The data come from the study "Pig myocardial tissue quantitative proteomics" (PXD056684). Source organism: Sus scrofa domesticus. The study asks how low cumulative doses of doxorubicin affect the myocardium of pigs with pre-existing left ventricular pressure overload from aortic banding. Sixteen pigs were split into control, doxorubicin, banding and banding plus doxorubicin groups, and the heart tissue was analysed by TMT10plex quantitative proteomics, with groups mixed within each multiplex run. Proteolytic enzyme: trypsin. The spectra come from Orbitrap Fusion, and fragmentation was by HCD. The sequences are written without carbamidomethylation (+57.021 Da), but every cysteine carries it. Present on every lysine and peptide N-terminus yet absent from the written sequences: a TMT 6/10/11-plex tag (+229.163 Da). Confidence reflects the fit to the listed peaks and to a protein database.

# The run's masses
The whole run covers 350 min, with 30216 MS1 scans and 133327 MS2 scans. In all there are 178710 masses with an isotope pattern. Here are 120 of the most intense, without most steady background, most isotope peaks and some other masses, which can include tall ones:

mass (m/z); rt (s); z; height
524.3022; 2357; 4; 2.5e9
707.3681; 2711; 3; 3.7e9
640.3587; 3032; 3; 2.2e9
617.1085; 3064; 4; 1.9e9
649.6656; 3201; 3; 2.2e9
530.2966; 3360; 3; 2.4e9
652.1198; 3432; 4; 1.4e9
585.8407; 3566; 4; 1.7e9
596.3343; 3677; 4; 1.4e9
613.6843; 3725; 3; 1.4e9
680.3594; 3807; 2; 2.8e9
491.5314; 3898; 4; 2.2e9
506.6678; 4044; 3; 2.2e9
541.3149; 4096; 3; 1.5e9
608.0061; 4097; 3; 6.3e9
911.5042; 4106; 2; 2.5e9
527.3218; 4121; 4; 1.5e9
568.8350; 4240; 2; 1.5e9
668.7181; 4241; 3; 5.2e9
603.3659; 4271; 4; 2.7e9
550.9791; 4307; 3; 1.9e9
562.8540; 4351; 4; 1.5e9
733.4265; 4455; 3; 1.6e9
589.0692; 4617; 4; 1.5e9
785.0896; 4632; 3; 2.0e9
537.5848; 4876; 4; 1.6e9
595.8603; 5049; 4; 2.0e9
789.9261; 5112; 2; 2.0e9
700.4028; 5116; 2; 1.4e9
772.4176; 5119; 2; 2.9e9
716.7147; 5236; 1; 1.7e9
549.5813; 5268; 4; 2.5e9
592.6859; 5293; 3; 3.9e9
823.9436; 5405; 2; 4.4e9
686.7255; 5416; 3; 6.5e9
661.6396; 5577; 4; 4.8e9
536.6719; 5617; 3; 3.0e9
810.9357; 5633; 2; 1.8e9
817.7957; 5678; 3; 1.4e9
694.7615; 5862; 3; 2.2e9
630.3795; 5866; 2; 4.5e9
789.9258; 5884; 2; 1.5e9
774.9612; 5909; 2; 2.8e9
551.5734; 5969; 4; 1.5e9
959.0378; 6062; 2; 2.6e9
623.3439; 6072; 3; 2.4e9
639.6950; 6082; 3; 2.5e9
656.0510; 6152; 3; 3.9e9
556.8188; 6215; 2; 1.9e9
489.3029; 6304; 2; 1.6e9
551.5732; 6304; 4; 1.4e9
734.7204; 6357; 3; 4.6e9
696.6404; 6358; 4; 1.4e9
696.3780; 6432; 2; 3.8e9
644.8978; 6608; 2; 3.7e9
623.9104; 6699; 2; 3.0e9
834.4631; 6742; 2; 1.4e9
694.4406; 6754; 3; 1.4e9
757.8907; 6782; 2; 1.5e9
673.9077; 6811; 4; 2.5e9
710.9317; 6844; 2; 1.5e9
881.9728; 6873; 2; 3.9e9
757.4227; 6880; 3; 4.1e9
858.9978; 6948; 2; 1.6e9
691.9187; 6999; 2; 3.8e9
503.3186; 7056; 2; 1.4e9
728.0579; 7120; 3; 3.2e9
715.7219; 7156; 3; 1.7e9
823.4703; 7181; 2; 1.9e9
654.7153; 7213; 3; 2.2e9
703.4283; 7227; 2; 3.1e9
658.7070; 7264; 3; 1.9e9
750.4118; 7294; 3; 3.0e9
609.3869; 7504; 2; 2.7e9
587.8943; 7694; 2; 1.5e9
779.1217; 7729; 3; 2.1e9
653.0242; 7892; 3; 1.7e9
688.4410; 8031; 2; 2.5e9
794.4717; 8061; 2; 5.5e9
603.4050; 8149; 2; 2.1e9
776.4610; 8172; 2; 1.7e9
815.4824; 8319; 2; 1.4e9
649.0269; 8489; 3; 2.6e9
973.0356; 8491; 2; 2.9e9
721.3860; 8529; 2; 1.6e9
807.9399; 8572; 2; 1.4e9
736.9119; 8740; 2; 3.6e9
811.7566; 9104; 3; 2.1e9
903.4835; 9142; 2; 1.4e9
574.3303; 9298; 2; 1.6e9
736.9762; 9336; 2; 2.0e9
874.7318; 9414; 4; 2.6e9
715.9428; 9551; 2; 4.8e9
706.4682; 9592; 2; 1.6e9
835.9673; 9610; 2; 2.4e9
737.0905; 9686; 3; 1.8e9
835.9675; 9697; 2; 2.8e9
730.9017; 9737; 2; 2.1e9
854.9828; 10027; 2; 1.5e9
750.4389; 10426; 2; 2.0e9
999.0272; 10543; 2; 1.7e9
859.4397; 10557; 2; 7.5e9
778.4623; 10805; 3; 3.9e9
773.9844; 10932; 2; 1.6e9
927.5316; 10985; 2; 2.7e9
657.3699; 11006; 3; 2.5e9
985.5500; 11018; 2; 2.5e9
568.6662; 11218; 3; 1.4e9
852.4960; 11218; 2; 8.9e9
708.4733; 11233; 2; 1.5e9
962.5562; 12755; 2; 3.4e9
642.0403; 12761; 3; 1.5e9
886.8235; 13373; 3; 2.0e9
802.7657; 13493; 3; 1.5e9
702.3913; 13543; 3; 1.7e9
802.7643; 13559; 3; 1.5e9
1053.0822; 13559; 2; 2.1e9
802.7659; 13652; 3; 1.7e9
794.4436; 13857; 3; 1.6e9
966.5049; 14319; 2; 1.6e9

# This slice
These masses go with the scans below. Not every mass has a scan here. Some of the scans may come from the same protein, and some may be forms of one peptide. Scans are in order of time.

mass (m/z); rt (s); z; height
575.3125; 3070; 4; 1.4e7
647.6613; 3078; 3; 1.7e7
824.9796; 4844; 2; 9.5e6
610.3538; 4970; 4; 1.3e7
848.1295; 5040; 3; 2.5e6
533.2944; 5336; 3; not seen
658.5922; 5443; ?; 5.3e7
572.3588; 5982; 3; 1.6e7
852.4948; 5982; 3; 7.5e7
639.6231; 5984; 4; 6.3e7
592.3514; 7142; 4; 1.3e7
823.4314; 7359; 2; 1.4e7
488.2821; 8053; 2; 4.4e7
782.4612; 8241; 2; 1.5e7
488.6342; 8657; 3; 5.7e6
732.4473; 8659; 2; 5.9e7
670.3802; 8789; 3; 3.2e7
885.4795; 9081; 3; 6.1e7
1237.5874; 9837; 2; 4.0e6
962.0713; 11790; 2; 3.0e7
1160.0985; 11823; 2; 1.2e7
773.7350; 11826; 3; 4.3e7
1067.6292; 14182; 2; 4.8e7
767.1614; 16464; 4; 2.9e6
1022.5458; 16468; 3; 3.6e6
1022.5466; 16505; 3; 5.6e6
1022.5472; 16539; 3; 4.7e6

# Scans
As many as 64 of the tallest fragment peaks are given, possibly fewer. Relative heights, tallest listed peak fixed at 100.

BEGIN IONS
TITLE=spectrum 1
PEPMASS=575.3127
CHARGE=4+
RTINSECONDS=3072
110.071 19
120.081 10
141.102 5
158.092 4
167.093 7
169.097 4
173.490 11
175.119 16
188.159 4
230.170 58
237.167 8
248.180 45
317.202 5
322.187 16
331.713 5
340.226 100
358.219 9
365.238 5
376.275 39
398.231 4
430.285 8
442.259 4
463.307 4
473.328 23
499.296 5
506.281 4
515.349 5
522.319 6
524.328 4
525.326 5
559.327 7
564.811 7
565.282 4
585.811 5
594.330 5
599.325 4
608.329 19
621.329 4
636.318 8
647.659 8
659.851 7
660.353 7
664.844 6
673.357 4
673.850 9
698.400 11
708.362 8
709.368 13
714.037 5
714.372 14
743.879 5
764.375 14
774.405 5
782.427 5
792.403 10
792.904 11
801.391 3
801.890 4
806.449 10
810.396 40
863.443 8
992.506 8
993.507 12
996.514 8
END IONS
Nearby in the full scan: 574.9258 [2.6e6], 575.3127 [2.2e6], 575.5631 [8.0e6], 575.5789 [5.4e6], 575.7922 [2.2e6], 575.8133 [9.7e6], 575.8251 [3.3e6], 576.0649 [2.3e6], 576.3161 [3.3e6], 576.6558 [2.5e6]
Candidates, best first: {"SLERPASSASMASDFRK": "almost certain"}
Fragment matches: 120.08 [immonium F], 141.10 [int PA-CO], 169.10 [int PA], 230.17 [intact tag], 317.20 [b1], 331.71 [y3-NH3 2+], 340.23 [y3 2+], 358.22 [b4 2+], 376.28 [y1], 398.23 [b5-NH3 2+], 430.29 [b2], 442.26 [b6 2+], 515.35 [y2-NH3], 559.33 [b3], 564.81 [b9 2+], 585.81 [y8 2+], 599.33 [b10-H2O 2+], 608.33 [b10 2+], 621.33 [y9 2+], 664.84 [y10 2+], 673.85 [b11 2+], 698.40 [b4-NH3], 708.36 [y11 2+], 709.37 [b12 2+], 743.88 [y12 2+], 792.40 [y13 2+], 792.90 [y13 2+ iso1], 801.39 [b14-H2O 2+], 801.89 [b14-NH3 2+], 810.40 [b14 2+]
Further peaks fit a co-eluting peptide: DGYAQVLR [z=2] - 175.12 [y1], 565.28 [b3], 636.32 [b4], 764.38 [b5], 806.45 [y7], 863.44 [b6]

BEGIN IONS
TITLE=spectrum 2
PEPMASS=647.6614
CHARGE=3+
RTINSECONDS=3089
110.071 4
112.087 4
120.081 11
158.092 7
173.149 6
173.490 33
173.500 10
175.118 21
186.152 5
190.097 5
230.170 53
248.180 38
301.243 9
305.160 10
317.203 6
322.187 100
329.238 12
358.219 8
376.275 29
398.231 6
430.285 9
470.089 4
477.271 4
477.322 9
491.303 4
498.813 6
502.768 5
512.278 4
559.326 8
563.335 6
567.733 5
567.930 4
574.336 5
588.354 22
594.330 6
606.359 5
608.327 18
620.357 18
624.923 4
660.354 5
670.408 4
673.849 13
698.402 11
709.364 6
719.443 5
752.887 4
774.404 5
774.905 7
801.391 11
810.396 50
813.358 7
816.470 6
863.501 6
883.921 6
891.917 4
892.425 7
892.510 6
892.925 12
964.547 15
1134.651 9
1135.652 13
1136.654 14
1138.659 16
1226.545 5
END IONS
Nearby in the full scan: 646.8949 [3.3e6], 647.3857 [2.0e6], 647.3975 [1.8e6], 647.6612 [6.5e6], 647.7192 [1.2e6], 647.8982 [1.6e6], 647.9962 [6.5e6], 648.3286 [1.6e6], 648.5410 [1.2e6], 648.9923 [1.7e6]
Against scan 1, the neutral mass is about 357.26 Da lighter. Shared peaks include scan 1's b1, b2, b3, b4 2+, b10 2+, b11 2+, b12 2+ and b14 2+.
Candidates, best first: {"SLERPASSASMASDFR": "almost certain"}
Fragment matches: 112.09 [immonium R-NH3], 120.08 [immonium F], 158.09 [y1-NH3], 175.12 [y1], 230.17 [intact tag], 305.16 [y2-NH3], 317.20 [b1], 322.19 [y2], 358.22 [b4 2+], 398.23 [b5-NH3 2+], 430.29 [b2], 477.27 [b7-NH3 2+], 559.33 [b3], 608.33 [b10 2+], 673.85 [b11 2+], 698.40 [b4-NH3], 709.36 [b12 2+], 752.89 [b13 2+], 801.39 [b14-H2O 2+], 810.40 [b14 2+], 813.36 [y7], 883.92 [b15 2+], 1226.55 [y12]
Further peaks fit a co-eluting peptide: VTGSLETK [z=2] - 376.28 [y1], 477.32 [y2], 574.34 [b4], 816.47 [b6], 863.50 [y6], 964.55 [y7]

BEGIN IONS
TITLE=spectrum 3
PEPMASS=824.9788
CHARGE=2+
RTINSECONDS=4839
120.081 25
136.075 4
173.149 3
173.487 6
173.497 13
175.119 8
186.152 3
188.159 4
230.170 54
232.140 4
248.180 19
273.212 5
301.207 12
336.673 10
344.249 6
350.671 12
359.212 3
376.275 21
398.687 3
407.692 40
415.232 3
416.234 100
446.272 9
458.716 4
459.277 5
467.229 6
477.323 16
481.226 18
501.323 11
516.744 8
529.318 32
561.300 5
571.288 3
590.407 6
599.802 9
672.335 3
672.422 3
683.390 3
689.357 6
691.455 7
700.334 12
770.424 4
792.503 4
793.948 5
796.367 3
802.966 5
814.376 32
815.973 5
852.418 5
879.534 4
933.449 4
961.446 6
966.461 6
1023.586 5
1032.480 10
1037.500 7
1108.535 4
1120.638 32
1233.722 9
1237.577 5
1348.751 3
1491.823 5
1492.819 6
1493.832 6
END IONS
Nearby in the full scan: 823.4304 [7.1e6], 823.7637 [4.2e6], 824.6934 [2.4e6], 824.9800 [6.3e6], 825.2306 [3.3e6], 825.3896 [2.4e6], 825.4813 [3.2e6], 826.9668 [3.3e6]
Candidates, best first: {"ADLPGSSTTLTK": "almost certain"}
Fragment matches: 230.17 [intact tag], 273.21 [a1], 301.21 [b1], 376.28 [y1], 416.23 [b2], 477.32 [y2], 501.32 [a3], 529.32 [b3], 590.41 [y3], 683.39 [b5], 691.46 [y4], 770.42 [b6], 792.50 [y5], 815.97 [precursor-H2O 2+], 879.53 [y6], 1023.59 [y8], 1120.64 [y9], 1233.72 [y10], 1348.75 [y11]

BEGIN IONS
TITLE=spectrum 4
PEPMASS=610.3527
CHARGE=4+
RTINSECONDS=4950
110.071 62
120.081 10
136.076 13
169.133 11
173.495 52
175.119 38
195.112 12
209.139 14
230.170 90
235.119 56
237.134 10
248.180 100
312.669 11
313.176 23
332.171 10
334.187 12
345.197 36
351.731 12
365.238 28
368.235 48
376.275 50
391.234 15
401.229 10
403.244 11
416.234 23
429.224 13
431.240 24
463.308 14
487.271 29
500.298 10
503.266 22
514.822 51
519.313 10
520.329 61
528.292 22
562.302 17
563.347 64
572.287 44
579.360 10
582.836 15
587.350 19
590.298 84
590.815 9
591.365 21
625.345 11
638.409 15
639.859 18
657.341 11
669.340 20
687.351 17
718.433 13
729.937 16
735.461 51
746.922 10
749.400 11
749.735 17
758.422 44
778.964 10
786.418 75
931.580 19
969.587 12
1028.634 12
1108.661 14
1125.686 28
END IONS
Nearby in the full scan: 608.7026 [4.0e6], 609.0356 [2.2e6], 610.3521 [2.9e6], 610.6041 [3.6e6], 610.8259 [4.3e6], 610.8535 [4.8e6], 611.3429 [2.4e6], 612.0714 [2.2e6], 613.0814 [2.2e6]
Candidates, best first: {"DASSPVPPPHVPPPVPPLRPR": "almost certain"}
Fragment matches: 110.07 [immonium H], 175.12 [y1], 195.11 [int PP], 209.14 [int HV-CO], 230.17 [intact tag], 235.12 [int PH], 237.13 [int HV], 332.17 [int PPH], 334.19 [int PHV], 345.20 [b1], 368.24 [y6 2+], 391.23 [int PVPP], 416.23 [b2], 429.22 [int PPPH], 431.24 [int PPHV], 503.27 [b3], 514.82 [y9 2+], 519.31 [y14 3+], 528.29 [int PPPHV], 562.30 [a4], 563.35 [y10 2+], 572.29 [b4-H2O], 590.30 [b4], 625.35 [int PVPPPH], 638.41 [y5], 669.34 [b5-H2O], 687.35 [b5], 718.43 [y6-NH3], 729.94 [y13 2+], 735.46 [y6], 758.42 [a6], 786.42 [b6], 931.58 [y8], 1028.63 [y9], 1108.66 [y10-NH3], 1125.69 [y10]

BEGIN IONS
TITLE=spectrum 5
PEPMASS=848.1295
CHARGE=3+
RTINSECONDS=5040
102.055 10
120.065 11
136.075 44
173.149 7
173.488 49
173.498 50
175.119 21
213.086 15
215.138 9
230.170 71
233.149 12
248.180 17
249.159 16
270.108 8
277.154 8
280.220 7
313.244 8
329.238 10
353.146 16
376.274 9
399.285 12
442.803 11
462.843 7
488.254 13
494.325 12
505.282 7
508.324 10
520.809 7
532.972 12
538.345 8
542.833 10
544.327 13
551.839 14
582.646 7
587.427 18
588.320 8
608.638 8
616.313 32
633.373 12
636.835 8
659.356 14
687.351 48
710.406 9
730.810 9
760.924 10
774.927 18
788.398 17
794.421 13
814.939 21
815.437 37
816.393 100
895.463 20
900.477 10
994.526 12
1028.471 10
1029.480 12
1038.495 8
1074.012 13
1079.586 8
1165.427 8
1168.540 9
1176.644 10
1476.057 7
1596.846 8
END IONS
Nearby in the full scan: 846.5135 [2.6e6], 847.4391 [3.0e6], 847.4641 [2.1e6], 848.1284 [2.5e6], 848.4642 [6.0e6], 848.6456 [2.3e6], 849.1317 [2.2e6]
Candidates, best first: {"KPISMSPYGEVTGSPSPPPR": "almost certain"}
Fragment matches: 102.06 [immonium E], 136.08 [immonium Y], 175.12 [y1], 230.17 [intact tag], 277.15 [y5 2+], 399.29 [b3 2+], 442.80 [b4 2+], 508.32 [b5 2+], 542.83 [b6-H2O 2+], 551.84 [b6 2+], 587.43 [b1], 710.41 [b9 2+], 774.93 [b10 2+], 794.42 [y8], 895.46 [y9], 994.53 [y10]

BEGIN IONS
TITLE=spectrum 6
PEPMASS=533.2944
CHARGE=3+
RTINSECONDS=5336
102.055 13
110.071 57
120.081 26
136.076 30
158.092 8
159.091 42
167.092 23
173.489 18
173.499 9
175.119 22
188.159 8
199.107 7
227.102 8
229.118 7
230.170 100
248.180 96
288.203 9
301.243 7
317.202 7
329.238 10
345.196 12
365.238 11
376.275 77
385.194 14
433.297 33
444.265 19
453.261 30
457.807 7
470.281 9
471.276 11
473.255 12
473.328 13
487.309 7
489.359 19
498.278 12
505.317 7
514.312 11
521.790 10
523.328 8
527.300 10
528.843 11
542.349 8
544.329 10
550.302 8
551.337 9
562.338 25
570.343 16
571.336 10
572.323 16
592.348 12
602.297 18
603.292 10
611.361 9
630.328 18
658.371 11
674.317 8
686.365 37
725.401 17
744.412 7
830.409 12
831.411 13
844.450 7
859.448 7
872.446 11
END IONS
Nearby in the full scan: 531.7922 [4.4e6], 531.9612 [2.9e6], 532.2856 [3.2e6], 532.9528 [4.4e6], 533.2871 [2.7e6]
Candidates, best first: none found

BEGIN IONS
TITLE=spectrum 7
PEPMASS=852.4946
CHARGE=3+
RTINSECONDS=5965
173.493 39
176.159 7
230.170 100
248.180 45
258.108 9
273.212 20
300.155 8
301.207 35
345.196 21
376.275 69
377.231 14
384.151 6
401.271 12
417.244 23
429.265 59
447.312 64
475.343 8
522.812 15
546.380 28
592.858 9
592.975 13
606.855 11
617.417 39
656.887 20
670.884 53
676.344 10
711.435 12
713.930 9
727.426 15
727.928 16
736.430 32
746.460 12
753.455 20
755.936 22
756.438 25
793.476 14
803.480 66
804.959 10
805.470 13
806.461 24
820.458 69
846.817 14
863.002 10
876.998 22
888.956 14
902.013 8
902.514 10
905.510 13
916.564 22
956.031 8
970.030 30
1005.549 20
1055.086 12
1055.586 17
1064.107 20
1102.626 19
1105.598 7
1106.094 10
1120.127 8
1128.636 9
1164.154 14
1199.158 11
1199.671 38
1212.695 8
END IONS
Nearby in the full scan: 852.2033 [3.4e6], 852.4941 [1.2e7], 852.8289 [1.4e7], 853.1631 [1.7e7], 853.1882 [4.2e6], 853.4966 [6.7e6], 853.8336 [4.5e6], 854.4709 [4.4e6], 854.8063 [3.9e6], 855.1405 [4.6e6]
Candidates, best first: {"AQPARPPPPAQLGEIGEAVAK": "almost certain"}
Fragment matches: 230.17 [intact tag], 258.11 [int GEA], 273.21 [a1], 300.16 [int LGE], 301.21 [b1], 376.28 [y1], 377.23 [b5 2+], 401.27 [a2], 417.24 [b6-NH3 2+], 429.27 [b2], 447.31 [y2], 522.81 [b8 2+], 546.38 [y3], 606.86 [b10 2+], 617.42 [y4], 670.88 [b11 2+], 727.43 [b12 2+], 727.93 [b12 2+ iso1], 736.43 [b5-NH3], 746.46 [y5], 753.46 [b5], 755.94 [b13 2+], 756.44 [y13 2+], 803.48 [y6], 804.96 [y14 2+], 820.46 [b14 2+], 846.82 [precursor-NH3 3+], 877.00 [b15 2+], 902.01 [y16 2+], 902.51 [y16 2+ iso1], 905.51 [b16 2+], 916.56 [y7], 970.03 [b17 2+], 1005.55 [b18 2+], 1055.09 [b19 2+], 1055.59 [y19-NH3 2+], 1064.11 [y19 2+], 1102.63 [y9], 1212.70 [b10]

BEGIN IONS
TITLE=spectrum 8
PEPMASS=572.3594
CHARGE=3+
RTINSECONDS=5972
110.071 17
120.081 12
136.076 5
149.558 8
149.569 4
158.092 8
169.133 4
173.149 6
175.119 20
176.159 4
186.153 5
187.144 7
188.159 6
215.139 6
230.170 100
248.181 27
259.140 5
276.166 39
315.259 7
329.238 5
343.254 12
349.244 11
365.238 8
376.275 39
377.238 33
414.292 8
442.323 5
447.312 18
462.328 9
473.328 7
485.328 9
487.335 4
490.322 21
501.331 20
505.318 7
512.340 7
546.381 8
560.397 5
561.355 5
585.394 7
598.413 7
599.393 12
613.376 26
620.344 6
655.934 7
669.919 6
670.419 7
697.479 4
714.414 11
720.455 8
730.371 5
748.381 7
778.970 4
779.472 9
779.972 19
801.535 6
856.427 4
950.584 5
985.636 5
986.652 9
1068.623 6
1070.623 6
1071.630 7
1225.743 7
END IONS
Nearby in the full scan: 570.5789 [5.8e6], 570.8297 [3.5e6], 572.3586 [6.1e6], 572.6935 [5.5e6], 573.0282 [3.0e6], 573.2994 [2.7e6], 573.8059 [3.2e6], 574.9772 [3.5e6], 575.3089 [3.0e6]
Candidates, best first: {"FIPGKPVLETR": "almost certain"}
Fragment matches: 120.08 [immonium F], 158.09 [y1-NH3], 175.12 [y1], 230.17 [intact tag], 259.14 [y2-NH3], 276.17 [y2], 349.24 [a1], 377.24 [b1], 462.33 [a2], 490.32 [b2], 501.33 [b5 2+], 512.34 [int PGK], 599.39 [b7 2+], 613.38 [y9 2+], 655.93 [b8 2+], 669.92 [y10 2+], 670.42 [y10 2+ iso1], 714.41 [y6], 720.46 [b9 2+], 1225.74 [y9]

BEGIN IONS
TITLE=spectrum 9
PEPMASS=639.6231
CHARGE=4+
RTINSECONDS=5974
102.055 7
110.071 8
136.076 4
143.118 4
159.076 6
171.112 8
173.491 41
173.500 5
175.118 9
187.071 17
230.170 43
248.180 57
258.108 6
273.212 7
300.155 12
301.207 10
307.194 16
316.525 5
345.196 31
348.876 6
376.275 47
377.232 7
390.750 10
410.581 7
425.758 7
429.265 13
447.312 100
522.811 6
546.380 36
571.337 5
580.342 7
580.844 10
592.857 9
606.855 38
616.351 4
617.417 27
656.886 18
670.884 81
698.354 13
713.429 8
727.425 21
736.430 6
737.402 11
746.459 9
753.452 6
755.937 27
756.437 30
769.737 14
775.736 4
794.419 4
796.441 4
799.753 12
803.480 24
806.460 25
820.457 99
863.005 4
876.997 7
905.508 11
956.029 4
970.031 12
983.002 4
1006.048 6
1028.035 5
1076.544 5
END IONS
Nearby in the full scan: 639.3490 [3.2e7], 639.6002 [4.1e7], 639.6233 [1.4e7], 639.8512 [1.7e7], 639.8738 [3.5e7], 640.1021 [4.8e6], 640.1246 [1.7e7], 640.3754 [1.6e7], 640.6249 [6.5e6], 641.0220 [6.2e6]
Same neutral mass as scan 7, at another charge and at about the same time. The peaks in common include that scan's b17 2+, y1, y2, y3, y4, y5, y6 and y13 2+.
Candidates, best first: {"AQPARPPPPAQLGEIGEAVAK": "almost certain"}
Fragment matches: 102.06 [immonium E], 143.12 [int LG-CO], 159.08 [int GE-CO], 171.11 [int LG], 187.07 [int GE], 230.17 [intact tag], 258.11 [int GEA], 273.21 [a1], 300.16 [int LGE], 301.21 [b1], 376.28 [y1], 377.23 [b5 2+], 425.76 [b6 2+], 429.27 [b2], 447.31 [y2], 522.81 [b8 2+], 546.38 [y3], 571.34 [b9 2+], 606.86 [b10 2+], 617.42 [y4], 670.88 [b11 2+], 727.43 [b12 2+], 736.43 [b5-NH3], 746.46 [y5], 753.45 [b5], 755.94 [b13 2+], 756.44 [y13 2+], 796.44 [y14-NH3 2+], 803.48 [y6], 820.46 [b14 2+], 877.00 [b15 2+], 905.51 [b16 2+], 970.03 [b17 2+]

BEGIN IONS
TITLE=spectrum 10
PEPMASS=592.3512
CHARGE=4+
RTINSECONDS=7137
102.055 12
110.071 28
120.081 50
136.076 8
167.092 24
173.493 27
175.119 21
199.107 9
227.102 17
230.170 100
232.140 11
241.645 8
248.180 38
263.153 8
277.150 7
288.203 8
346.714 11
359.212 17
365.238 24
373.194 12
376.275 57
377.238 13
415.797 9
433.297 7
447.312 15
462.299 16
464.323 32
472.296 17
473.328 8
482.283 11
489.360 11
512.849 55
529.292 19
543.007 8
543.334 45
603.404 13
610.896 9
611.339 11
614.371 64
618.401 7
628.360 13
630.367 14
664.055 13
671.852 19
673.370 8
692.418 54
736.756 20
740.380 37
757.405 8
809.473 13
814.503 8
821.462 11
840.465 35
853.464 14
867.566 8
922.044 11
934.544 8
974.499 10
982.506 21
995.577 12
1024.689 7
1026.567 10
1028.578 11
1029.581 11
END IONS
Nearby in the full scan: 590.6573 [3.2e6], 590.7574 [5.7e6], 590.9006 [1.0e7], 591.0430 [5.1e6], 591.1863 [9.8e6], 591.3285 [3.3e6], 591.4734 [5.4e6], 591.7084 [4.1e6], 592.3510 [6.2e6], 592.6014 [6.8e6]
Candidates, best first: {"FFSELEFGRPPPKK": "almost certain"}
Fragment matches: 102.06 [immonium E], 120.08 [immonium F], 230.17 [intact tag], 376.28 [y1], 377.24 [b1], 415.80 [y3 2+], 462.30 [y8 3+], 464.32 [y4 2+], 512.85 [y5 2+], 543.01 [y10 3+], 610.90 [y7-NH3 2+], 611.34 [b3], 664.06 [y13 3+], 671.85 [b9 2+], 740.38 [b4], 853.46 [b5], 922.04 [y12 2+], 982.51 [b6], 995.58 [y13 2+], 1024.69 [y5]

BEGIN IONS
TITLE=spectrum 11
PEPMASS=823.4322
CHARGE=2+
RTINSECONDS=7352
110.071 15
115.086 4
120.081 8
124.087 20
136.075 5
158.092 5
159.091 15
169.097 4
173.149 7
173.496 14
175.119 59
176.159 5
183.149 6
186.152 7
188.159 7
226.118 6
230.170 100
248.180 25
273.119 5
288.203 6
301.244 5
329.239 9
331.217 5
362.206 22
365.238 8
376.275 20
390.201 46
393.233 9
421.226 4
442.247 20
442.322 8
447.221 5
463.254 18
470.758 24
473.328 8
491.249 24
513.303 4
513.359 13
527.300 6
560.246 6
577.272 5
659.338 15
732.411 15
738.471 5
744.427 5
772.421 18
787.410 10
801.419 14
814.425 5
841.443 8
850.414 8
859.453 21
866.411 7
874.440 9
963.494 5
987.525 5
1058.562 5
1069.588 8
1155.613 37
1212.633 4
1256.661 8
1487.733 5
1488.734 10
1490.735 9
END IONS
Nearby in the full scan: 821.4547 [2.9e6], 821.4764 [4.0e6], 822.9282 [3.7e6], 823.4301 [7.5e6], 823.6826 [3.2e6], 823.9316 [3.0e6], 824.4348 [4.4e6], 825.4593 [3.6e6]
Candidates, best first: {"CTPALSPIWTDR": "almost certain"}
Fragment matches: 158.09 [y1-NH3], 159.09 [immonium W], 169.10 [int PA], 175.12 [y1], 230.17 [intact tag], 273.12 [y2-NH3], 362.21 [a1], 390.20 [b1], 463.25 [a2], 491.25 [b2], 560.25 [y4-NH3], 577.27 [y4], 659.34 [b4], 744.43 [a5], 772.42 [b5], 787.41 [y6], 814.43 [precursor-H2O 2+], 841.44 [b6-H2O], 859.45 [b6], 874.44 [y7], 987.53 [y8], 1058.56 [y9], 1069.59 [b8], 1155.61 [y10], 1256.66 [y11]

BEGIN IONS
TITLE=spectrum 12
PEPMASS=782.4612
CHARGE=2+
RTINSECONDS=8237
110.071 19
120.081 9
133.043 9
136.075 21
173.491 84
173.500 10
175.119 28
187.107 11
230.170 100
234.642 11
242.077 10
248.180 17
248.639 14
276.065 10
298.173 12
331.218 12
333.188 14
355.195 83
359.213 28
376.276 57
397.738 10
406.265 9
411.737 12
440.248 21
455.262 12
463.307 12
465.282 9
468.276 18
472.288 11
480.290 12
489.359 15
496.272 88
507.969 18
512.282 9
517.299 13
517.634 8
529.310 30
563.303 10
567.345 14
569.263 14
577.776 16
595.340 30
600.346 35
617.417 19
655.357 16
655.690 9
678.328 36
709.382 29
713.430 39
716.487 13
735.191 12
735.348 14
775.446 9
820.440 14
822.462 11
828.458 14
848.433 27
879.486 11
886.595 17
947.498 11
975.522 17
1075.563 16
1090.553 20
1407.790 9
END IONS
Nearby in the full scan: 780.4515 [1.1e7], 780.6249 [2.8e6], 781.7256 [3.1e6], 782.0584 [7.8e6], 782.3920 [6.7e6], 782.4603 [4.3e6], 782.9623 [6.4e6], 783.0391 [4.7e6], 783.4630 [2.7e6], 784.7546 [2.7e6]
Candidates, best first: {"GFEDGIVQLK": "almost certain"}
Fragment matches: 120.08 [immonium F], 230.17 [intact tag], 376.28 [y1], 406.27 [a2], 489.36 [y2], 563.30 [b3], 617.42 [y3], 678.33 [b4], 716.49 [y4], 735.35 [b5], 820.44 [a6], 848.43 [b6], 886.60 [y6], 947.50 [b7], 1075.56 [b8]
Further peaks fit a co-eluting peptide: EHVNLGCDVDFDIAGPSIR [z=3] - 175.12 [y1], 472.29 [y4], 496.27 [b2], 529.31 [y5], 595.34 [b3], 600.35 [y6], 709.38 [b4], 713.43 [y7], 822.46 [b5], 828.46 [y8], 879.49 [b6], 975.52 [y9], 1090.55 [y10]

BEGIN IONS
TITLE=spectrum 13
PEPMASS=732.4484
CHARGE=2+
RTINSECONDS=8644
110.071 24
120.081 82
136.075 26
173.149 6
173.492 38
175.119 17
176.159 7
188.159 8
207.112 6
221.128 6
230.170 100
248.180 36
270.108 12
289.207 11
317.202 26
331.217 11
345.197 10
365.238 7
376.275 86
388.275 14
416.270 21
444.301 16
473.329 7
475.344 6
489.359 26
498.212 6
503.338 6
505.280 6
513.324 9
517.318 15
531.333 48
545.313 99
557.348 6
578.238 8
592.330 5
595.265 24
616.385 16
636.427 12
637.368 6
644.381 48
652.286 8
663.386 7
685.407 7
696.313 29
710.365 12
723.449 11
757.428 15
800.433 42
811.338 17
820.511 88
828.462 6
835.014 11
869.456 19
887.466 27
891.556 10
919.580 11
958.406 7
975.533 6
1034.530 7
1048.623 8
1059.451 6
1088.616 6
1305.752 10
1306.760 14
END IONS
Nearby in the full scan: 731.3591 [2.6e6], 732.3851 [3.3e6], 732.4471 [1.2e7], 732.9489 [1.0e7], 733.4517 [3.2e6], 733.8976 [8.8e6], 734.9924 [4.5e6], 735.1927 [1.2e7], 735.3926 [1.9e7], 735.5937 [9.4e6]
Candidates, best first: {"SVEVPSFLK": "almost certain"}
Fragment matches: 120.08 [immonium F], 230.17 [intact tag], 289.21 [a1], 317.20 [b1], 376.28 [y1], 388.28 [a2], 416.27 [b2], 489.36 [y2], 517.32 [a3], 545.31 [b3], 616.39 [a4], 636.43 [y3], 644.38 [b4], 820.51 [y5], 828.46 [b6], 919.58 [y6], 975.53 [b7], 1048.62 [y7], 1088.62 [b8]

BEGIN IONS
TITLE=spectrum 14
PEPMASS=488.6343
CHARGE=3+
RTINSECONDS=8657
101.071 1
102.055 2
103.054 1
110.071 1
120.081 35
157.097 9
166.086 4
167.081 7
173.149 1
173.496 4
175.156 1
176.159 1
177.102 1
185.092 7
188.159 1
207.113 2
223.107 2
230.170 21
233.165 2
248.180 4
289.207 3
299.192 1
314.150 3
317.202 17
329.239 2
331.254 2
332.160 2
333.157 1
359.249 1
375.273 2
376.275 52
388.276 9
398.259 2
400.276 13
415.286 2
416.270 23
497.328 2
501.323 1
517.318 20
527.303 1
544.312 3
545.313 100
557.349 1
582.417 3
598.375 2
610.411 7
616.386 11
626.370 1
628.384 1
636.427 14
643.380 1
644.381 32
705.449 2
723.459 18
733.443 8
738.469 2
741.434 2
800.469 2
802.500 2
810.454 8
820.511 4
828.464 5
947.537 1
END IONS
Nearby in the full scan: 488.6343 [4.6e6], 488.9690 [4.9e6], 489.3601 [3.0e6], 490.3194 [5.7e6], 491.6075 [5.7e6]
The same neutral mass as scan 13, in a different charge state and at about the same time. Shared peaks include scan 13's b1, b2, b3, b4, b6, y1, y3 and y5.
Candidates, best first: {"SVEVPSFLK": "almost certain"}
Fragment matches: 102.06 [immonium E], 120.08 [immonium F], 157.10 [int PS-CO], 167.08 [int PS-H2O], 185.09 [int PS], 230.17 [intact tag], 289.21 [a1], 314.15 [int PSF-H2O], 317.20 [b1], 332.16 [int PSF], 359.25 [y1-NH3], 376.28 [y1], 388.28 [a2], 398.26 [b2-H2O], 416.27 [b2], 517.32 [a3], 527.30 [b3-H2O], 545.31 [b3], 616.39 [a4], 626.37 [b4-H2O], 636.43 [y3], 644.38 [b4], 705.45 [y4-H2O], 723.46 [y4], 741.43 [b5], 800.47 [a6], 802.50 [y5-H2O], 810.45 [b6-H2O], 820.51 [y5], 828.46 [b6]

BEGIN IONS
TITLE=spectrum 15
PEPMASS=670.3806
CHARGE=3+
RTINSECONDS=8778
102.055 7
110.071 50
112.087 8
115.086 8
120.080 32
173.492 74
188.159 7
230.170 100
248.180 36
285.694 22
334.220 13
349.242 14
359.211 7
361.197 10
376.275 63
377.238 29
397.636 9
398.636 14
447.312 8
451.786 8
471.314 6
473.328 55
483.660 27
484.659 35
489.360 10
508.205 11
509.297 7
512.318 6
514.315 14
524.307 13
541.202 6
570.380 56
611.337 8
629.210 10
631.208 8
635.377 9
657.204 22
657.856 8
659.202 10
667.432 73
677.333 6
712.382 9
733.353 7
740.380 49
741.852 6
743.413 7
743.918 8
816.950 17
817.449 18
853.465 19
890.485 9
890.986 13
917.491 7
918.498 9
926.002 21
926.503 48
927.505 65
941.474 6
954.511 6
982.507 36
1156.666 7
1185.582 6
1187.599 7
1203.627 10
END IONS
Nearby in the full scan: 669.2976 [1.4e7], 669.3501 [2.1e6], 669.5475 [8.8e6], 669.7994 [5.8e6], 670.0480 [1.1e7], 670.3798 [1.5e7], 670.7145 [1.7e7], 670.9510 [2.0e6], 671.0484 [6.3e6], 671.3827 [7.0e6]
Relative to scan 10, this peptide measures about 357.26 Da lighter. The peaks in common include scan 10's b1, b3, b4, b5, b6 and y1. Moved by the same mass, divided by the ion's charge: scan 10's y4 2+ to 285.69 (y3 2+ here), y5 to 667.43 (y4 here), y5 2+ to 334.22 (y4 2+ here), y12 2+ to 743.41 (y11 2+ here), y13 2+ to 816.95 (y12 2+ here).
Candidates, best first: {"FFSELEFGRPPPK": "almost certain"}
Fragment matches: 102.06 [immonium E], 112.09 [immonium R-NH3], 120.08 [immonium F], 230.17 [intact tag], 285.69 [y3 2+], 334.22 [y4 2+], 349.24 [a1], 361.20 [int FGR], 376.28 [y1], 377.24 [b1], 473.33 [y2], 514.32 [y7 2+], 524.31 [b2], 570.38 [y3], 611.34 [b3], 635.38 [y9 2+], 667.43 [y4], 712.38 [a4], 740.38 [b4], 743.41 [y11 2+], 743.92 [y11 2+ iso1], 816.95 [y12 2+], 817.45 [y12 2+ iso1], 853.47 [b5], 954.51 [a6], 982.51 [b6], 1156.67 [y8]

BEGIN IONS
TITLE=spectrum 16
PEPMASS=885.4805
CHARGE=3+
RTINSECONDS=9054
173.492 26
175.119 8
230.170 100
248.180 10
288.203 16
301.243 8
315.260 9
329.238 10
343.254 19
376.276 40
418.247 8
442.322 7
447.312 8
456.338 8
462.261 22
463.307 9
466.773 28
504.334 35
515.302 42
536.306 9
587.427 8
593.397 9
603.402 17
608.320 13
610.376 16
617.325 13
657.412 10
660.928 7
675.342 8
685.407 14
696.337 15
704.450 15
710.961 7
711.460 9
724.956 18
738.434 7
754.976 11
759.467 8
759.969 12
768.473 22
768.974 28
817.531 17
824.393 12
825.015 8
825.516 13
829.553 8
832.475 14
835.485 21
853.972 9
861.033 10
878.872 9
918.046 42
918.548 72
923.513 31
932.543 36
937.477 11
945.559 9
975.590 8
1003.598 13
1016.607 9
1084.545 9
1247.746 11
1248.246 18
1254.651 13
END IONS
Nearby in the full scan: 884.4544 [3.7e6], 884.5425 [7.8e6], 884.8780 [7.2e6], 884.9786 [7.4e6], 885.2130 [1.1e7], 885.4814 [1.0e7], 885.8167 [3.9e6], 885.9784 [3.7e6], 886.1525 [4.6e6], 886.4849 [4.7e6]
Candidates, best first: {"LIHSQDPGSSIPFNPPQFSK": "almost certain"}
Fragment matches: 230.17 [intact tag], 315.26 [a1], 343.25 [b1], 376.28 [y1], 418.25 [y5 2+], 456.34 [b2], 462.26 [b6 2+], 463.31 [y2], 466.77 [y6 2+], 593.40 [b3], 610.38 [y3], 617.33 [b10-H2O 2+], 738.43 [y4], 835.49 [y5], 923.51 [b6], 932.54 [y6]
Further peaks fit a co-eluting peptide: LGDGLFLQCCK [z=2] - 515.30 [b3], 536.31 [y2], 685.41 [b5], 696.34 [y3], 824.39 [y4], 832.48 [b6], 937.48 [y5], 945.56 [b7], 1084.55 [y6], 1254.65 [y8]

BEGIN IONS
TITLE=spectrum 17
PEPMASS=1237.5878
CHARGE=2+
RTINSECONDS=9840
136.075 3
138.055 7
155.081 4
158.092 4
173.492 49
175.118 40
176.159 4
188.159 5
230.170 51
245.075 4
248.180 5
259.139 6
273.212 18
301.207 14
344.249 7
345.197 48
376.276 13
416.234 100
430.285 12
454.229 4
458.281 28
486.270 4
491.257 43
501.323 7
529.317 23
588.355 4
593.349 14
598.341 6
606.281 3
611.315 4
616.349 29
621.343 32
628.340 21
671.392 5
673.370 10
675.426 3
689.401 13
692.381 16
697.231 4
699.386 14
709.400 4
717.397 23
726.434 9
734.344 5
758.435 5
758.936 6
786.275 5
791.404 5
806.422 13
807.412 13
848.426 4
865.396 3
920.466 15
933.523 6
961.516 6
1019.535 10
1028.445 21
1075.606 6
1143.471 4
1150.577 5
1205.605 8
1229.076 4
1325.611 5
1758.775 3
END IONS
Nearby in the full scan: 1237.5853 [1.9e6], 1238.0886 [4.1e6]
Candidates, best first: {"ADISTPFLQEDYMQDSQTR": "almost certain"}
Fragment matches: 136.08 [immonium Y], 158.09 [y1-NH3], 175.12 [y1], 230.17 [intact tag], 245.08 [int ED], 259.14 [y2-NH3], 273.21 [a1], 301.21 [b1], 416.23 [b2], 486.27 [int PFLQ], 491.26 [y4], 501.32 [a3], 529.32 [b3], 588.36 [a4], 598.34 [b4-H2O], 606.28 [y5], 616.35 [b4], 689.40 [a5], 699.39 [b5-H2O], 717.40 [b5], 734.34 [y6], 933.52 [a7], 961.52 [b7], 1028.45 [y8], 1143.47 [y9], 1229.08 [precursor-NH3 2+]

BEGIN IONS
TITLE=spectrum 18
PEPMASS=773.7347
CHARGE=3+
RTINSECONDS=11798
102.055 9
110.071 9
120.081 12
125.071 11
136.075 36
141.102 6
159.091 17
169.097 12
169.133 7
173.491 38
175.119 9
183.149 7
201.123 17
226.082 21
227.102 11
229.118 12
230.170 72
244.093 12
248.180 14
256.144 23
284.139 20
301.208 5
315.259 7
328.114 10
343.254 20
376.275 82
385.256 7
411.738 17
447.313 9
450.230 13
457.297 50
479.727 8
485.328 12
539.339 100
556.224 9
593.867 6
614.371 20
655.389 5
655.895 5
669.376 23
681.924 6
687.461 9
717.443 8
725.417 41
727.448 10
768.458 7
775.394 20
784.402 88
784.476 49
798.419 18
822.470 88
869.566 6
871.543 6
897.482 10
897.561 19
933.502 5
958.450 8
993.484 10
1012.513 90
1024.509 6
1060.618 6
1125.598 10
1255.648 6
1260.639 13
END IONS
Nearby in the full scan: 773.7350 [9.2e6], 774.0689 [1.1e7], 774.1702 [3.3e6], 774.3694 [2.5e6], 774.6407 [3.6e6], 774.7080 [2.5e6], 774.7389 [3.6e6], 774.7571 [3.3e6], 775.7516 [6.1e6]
Candidates, best first: {"INPDDIDLENEPWYK": "almost certain"}
Fragment matches: 102.06 [immonium E], 136.08 [immonium Y], 159.09 [immonium W], 201.12 [int DI-CO], 226.08 [int EN-H2O], 227.10 [int EP], 229.12 [int DI], 230.17 [intact tag], 244.09 [int EN], 256.14 [int PW-CO], 284.14 [int PW], 315.26 [a1], 328.11 [int PDD], 343.25 [b1], 376.28 [y1], 411.74 [y4 2+], 457.30 [b2], 539.34 [y2], 556.22 [int PDDID], 669.38 [b4], 725.42 [y3], 784.40 [b5], 822.47 [y4], 897.48 [b6], 933.50 [y5-H2O], 1012.51 [b7], 1125.60 [b8]

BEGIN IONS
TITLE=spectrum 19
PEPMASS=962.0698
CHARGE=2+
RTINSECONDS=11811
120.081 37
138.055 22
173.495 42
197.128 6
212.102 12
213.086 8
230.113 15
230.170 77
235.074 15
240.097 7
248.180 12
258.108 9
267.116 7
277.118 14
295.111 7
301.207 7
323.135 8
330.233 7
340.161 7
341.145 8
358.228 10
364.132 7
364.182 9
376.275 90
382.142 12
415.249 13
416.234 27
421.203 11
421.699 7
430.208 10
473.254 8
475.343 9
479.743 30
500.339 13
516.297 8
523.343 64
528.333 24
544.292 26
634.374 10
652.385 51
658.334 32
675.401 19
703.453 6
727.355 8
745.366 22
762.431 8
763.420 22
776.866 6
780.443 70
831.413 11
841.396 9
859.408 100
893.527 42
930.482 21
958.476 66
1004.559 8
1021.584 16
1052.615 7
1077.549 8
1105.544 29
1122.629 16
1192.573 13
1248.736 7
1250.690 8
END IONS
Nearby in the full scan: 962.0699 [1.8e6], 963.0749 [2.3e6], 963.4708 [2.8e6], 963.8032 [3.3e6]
Candidates, best first: {"QGIFPVSYVEVVK": "almost certain"}
Fragment matches: 120.08 [immonium F], 230.17 [intact tag], 330.23 [a1], 358.23 [b1], 376.28 [y1], 415.25 [b2], 475.34 [y2], 500.34 [a3], 528.33 [b3], 675.40 [b4], 703.45 [y4], 1052.62 [y7], 1248.74 [y9]

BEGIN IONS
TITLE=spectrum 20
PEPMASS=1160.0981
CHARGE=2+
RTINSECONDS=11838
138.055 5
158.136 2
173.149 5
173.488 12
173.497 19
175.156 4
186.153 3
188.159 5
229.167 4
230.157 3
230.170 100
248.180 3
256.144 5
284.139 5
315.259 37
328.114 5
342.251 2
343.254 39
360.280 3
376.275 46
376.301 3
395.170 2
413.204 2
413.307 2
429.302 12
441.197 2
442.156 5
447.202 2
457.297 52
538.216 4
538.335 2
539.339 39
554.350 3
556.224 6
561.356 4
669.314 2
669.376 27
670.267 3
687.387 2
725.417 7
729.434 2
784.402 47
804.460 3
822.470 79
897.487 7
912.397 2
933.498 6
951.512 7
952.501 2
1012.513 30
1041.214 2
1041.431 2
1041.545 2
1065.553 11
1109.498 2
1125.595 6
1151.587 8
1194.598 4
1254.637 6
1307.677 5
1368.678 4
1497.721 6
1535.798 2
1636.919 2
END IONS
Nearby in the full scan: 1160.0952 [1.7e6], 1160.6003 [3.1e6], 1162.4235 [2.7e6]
Same neutral mass as scan 18, at another charge. Shared peaks include that scan's b5, b6, b7, b8, y1, y2, y3 and y4.
Candidates, best first: {"INPDDIDLENEPWYK": "almost certain"}
Fragment matches: 230.17 [intact tag], 256.14 [int PW-CO], 284.14 [int PW], 315.26 [a1], 328.11 [int PDD], 343.25 [b1], 376.28 [y1], 429.30 [a2], 441.20 [int PDDI], 442.16 [int NPDD], 447.20 [int PWY], 457.30 [b2], 539.34 [y2], 554.35 [b3], 556.22 [int PDDID], 669.38 [b4], 725.42 [y3], 784.40 [b5], 804.46 [y4-H2O], 822.47 [y4], 897.49 [b6], 933.50 [y5-H2O], 951.51 [y5], 1012.51 [b7], 1065.55 [y6], 1125.60 [b8], 1151.59 [precursor-NH3 2+], 1194.60 [y7], 1254.64 [b9], 1307.68 [y8], 1368.68 [b10], 1497.72 [b11], 1535.80 [y10]

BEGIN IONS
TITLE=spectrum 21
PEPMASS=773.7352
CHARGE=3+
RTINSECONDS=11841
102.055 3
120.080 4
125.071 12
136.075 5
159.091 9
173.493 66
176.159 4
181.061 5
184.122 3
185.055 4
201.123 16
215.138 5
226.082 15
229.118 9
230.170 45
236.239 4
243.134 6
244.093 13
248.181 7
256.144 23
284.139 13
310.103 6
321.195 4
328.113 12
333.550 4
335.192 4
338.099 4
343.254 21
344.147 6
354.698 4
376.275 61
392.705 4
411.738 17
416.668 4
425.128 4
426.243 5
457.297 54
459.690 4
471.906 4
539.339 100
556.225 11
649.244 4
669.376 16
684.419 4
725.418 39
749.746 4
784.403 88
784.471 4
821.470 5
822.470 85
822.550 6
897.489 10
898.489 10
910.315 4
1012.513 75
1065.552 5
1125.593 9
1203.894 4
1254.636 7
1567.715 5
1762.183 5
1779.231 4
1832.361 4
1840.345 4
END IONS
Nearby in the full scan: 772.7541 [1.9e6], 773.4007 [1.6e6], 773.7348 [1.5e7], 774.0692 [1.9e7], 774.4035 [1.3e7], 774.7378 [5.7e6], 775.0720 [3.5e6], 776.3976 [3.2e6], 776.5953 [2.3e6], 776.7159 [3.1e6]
The same precursor as scan 18. The peaks in common include that scan's b6, b7, b8, y1, y2, y3, y4 and y4 2+.
Candidates, best first: {"INPDDIDLENEPWYK": "almost certain"}
Fragment matches: 102.06 [immonium E], 136.08 [immonium Y], 159.09 [immonium W], 201.12 [int DI-CO], 215.14 [int LE-CO], 226.08 [int EN-H2O], 229.12 [int DI], 230.17 [intact tag], 243.13 [int LE], 244.09 [int EN], 256.14 [int PW-CO], 284.14 [int PW], 328.11 [int PDD], 343.25 [b1], 344.15 [int DDI], 354.70 [y3-NH3 2+], 376.28 [y1], 411.74 [y4 2+], 457.30 [b2], 539.34 [y2], 556.23 [int PDDID], 669.38 [b4], 725.42 [y3], 784.40 [b5], 822.47 [y4], 897.49 [b6], 898.49 [b6 iso1], 1012.51 [b7], 1065.55 [y6], 1125.59 [b8], 1254.64 [b9]

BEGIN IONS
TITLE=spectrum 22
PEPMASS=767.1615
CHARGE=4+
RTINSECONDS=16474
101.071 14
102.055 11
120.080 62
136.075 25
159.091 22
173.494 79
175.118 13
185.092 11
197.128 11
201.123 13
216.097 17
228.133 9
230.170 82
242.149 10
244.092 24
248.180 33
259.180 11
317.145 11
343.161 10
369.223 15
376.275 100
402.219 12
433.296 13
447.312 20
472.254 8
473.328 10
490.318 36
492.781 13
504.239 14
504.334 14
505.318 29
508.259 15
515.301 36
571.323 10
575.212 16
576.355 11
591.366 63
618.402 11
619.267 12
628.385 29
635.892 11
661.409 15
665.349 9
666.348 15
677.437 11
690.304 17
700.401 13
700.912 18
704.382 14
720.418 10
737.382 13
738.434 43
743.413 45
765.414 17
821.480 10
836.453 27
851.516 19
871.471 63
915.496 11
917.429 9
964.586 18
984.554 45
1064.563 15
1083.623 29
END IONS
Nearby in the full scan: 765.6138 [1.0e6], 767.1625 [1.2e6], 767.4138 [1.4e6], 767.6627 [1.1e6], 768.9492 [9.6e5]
Candidates, best first: {"GDILDQLVTNTQIPSCTELFTNK": "almost certain"}
Fragment matches: 101.07 [immonium Q], 102.06 [immonium E], 120.08 [immonium F], 185.09 [int PS], 201.12 [int VT], 216.10 [int TN], 230.17 [intact tag], 242.15 [int QL], 244.09 [int DQ], 317.15 [int TNT], 376.28 [y1], 402.22 [b2], 490.32 [y2], 515.30 [b3], 575.21 [int PSCTE], 591.37 [y3], 628.39 [b4], 720.42 [y4-H2O], 738.43 [y4], 743.41 [b5], 851.52 [y5], 871.47 [b6], 984.55 [b7], 1083.62 [b8]

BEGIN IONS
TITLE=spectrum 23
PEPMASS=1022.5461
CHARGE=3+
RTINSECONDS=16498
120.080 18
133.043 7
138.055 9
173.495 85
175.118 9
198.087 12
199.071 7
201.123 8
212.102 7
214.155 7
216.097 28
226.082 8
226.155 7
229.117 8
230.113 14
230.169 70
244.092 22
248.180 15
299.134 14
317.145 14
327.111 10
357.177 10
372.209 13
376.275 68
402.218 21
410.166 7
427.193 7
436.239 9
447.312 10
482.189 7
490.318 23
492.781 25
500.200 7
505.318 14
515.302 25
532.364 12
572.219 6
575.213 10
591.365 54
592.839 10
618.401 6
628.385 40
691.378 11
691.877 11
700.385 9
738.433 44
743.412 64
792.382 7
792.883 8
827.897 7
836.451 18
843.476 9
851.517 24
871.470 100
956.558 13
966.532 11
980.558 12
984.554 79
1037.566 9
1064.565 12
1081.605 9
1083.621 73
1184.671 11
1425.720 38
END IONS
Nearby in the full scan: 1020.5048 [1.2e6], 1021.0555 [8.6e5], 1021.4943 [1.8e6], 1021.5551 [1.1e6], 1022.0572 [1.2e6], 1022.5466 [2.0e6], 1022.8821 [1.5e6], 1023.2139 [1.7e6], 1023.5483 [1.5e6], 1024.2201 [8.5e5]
The same neutral mass as scan 22, in a different charge state and at about the same time. Shared peaks include that scan's b6, b7, b8, y1, y2, y3, y4 and y5.
Candidates, best first: {"GDILDQLVTNTQIPSCTELFTNK": "almost certain"}
Fragment matches: 120.08 [immonium F], 133.04 [immonium C(cam)], 198.09 [int TN-H2O], 201.12 [int VT], 212.10 [int TQ-H2O], 216.10 [int TN], 229.12 [int DI], 230.11 [int TQ], 230.17 [intact tag], 244.09 [int DQ], 299.13 [int TNT-H2O], 317.15 [int TNT], 357.18 [int LDQ], 376.28 [y1], 402.22 [b2], 490.32 [y2], 515.30 [b3], 575.21 [int PSCTE], 591.37 [y3], 628.39 [b4], 738.43 [y4], 743.41 [b5], 843.48 [a6], 851.52 [y5], 871.47 [b6], 956.56 [a7], 980.56 [y6], 984.55 [b7], 1081.61 [y7], 1083.62 [b8], 1184.67 [b9], 1425.72 [y10]

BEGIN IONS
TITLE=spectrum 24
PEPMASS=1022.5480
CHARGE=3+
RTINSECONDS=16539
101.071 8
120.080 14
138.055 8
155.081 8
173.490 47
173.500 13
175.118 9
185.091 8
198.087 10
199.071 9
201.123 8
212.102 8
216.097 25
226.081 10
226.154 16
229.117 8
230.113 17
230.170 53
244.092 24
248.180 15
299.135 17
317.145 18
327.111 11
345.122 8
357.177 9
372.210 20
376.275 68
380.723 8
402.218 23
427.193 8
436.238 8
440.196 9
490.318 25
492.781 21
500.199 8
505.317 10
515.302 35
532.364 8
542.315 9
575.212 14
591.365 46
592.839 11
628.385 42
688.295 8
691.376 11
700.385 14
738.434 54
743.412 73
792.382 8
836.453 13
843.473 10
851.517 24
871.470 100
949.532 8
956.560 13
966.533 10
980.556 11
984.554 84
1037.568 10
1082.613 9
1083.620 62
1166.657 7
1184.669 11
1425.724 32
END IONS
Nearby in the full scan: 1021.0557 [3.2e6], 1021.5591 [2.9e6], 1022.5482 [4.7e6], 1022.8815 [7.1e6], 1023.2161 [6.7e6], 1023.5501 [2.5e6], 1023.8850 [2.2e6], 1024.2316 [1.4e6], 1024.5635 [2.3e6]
Same neutral mass as scan 22, in a different charge state. The peaks in common include that scan's b6, b7, b8, y1, y2, y3, y4 and y5.
Candidates, best first: {"GDILDQLVTNTQIPSCTELFTNK": "almost certain"}
Fragment matches: 101.07 [immonium Q], 120.08 [immonium F], 185.09 [int PS], 198.09 [int TN-H2O], 201.12 [int VT], 212.10 [int TQ-H2O], 216.10 [int TN], 229.12 [int DI], 230.11 [int TQ], 230.17 [intact tag], 244.09 [int DQ], 299.14 [int TNT-H2O], 317.15 [int TNT], 327.11 [int PSC-H2O], 345.12 [int PSC], 357.18 [int LDQ], 376.28 [y1], 402.22 [b2], 490.32 [y2], 515.30 [b3], 575.21 [int PSCTE], 591.37 [y3], 628.39 [b4], 688.30 [int PSCTEL], 738.43 [y4], 743.41 [b5], 843.47 [a6], 851.52 [y5], 871.47 [b6], 956.56 [a7], 980.56 [y6], 984.55 [b7], 1083.62 [b8], 1166.66 [b9-H2O], 1184.67 [b9], 1425.72 [y10]

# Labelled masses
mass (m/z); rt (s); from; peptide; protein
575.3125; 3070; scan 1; SLERPASSASMASDFRK; Sorbin and SH3 domain containing 2 (A0A8D1EKN5)
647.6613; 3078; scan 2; SLERPASSASMASDFR; Sorbin and SH3 domain containing 2 (A0A8D1EKN5)
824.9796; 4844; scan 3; ADLPGSSTTLTK; Sorbin and SH3 domain containing 2 (A0A8D1EKN5)
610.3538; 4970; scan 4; DASSPVPPPHVPPPVPPLRPR; Sorbin and SH3 domain containing 2 (A0A8D1EKN5)
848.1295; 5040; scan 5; KPISMSPYGEVTGSPSPPPR; Sorbin and SH3 domain containing 2 (A0A8D1EKN5)
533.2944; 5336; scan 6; unknown; -
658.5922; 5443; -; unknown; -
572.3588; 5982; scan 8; FIPGKPVLETR; NFU1 iron-sulfur cluster scaffold homolog, mitochondrial (A0A8D0P2S9)
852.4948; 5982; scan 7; AQPARPPPPAQLGEIGEAVAK; Sorbin and SH3 domain containing 2 (A0A8D1EKN5)
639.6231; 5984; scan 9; AQPARPPPPAQLGEIGEAVAK; Sorbin and SH3 domain containing 2 (A0A8D1EKN5)
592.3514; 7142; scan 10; FFSELEFGRPPPKK; Sorbin and SH3 domain containing 2 (A0A8D1EKN5)
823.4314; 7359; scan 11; CTPALSPIWTDR; Sorbin and SH3 domain containing 2 (A0A8D1EKN5)
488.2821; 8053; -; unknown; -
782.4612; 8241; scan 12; GFEDGIVQLK; NFU1 iron-sulfur cluster scaffold homolog, mitochondrial (A0A8D0P2S9)
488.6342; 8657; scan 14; SVEVPSFLK; Sorbin and SH3 domain containing 2 (A0A8D1EKN5)
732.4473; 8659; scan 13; SVEVPSFLK; Sorbin and SH3 domain containing 2 (A0A8D1EKN5)
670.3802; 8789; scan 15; FFSELEFGRPPPK; Sorbin and SH3 domain containing 2 (A0A8D1EKN5)
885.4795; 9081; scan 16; LIHSQDPGSSIPFNPPQFSK; Sorbin and SH3 domain containing 2 (A0A8D1EKN5)
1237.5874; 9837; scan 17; ADISTPFLQEDYMQDSQTR; Sorbin and SH3 domain containing 2 (A0A8D1EKN5)
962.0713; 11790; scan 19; QGIFPVSYVEVVK; Sorbin and SH3 domain containing 2 (A0A8D1EKN5)
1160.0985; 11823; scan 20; INPDDIDLENEPWYK; Sorbin and SH3 domain containing 2 (A0A8D1EKN5)
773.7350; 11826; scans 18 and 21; INPDDIDLENEPWYK; Sorbin and SH3 domain containing 2 (A0A8D1EKN5)
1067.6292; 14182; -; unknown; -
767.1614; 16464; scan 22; GDILDQLVTNTQIPSCTELFTNK; Sorbin and SH3 domain containing 2 (A0A8D1EKN5)
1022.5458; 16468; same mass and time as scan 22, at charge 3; GDILDQLVTNTQIPSCTELFTNK; Sorbin and SH3 domain containing 2 (A0A8D1EKN5)
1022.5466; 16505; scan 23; GDILDQLVTNTQIPSCTELFTNK; Sorbin and SH3 domain containing 2 (A0A8D1EKN5)
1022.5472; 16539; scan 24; GDILDQLVTNTQIPSCTELFTNK; Sorbin and SH3 domain containing 2 (A0A8D1EKN5)

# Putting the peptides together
- Scans 1, 2, 3, 4, 5, 7, 9, 10, 11, 13, 14, 15, 16, 17, 18, 19, 20, 21, 22, 23 and 24: 15 peptides of Sorbin and SH3 domain containing 2 (A0A8D1EKN5). These scans cover residues 97-119, 168-186, 193-221, 467-487, 549-568, 577-617, 643-659, 686-697, 1320-1340 and 1380-1392 of its 1432 residues.
- Scans 8 and 12: 2 peptides of NFU1 iron-sulfur cluster scaffold homolog, mitochondrial (A0A8D0P2S9). These scans cover residues 138-148 and 260-269 of its 325 residues.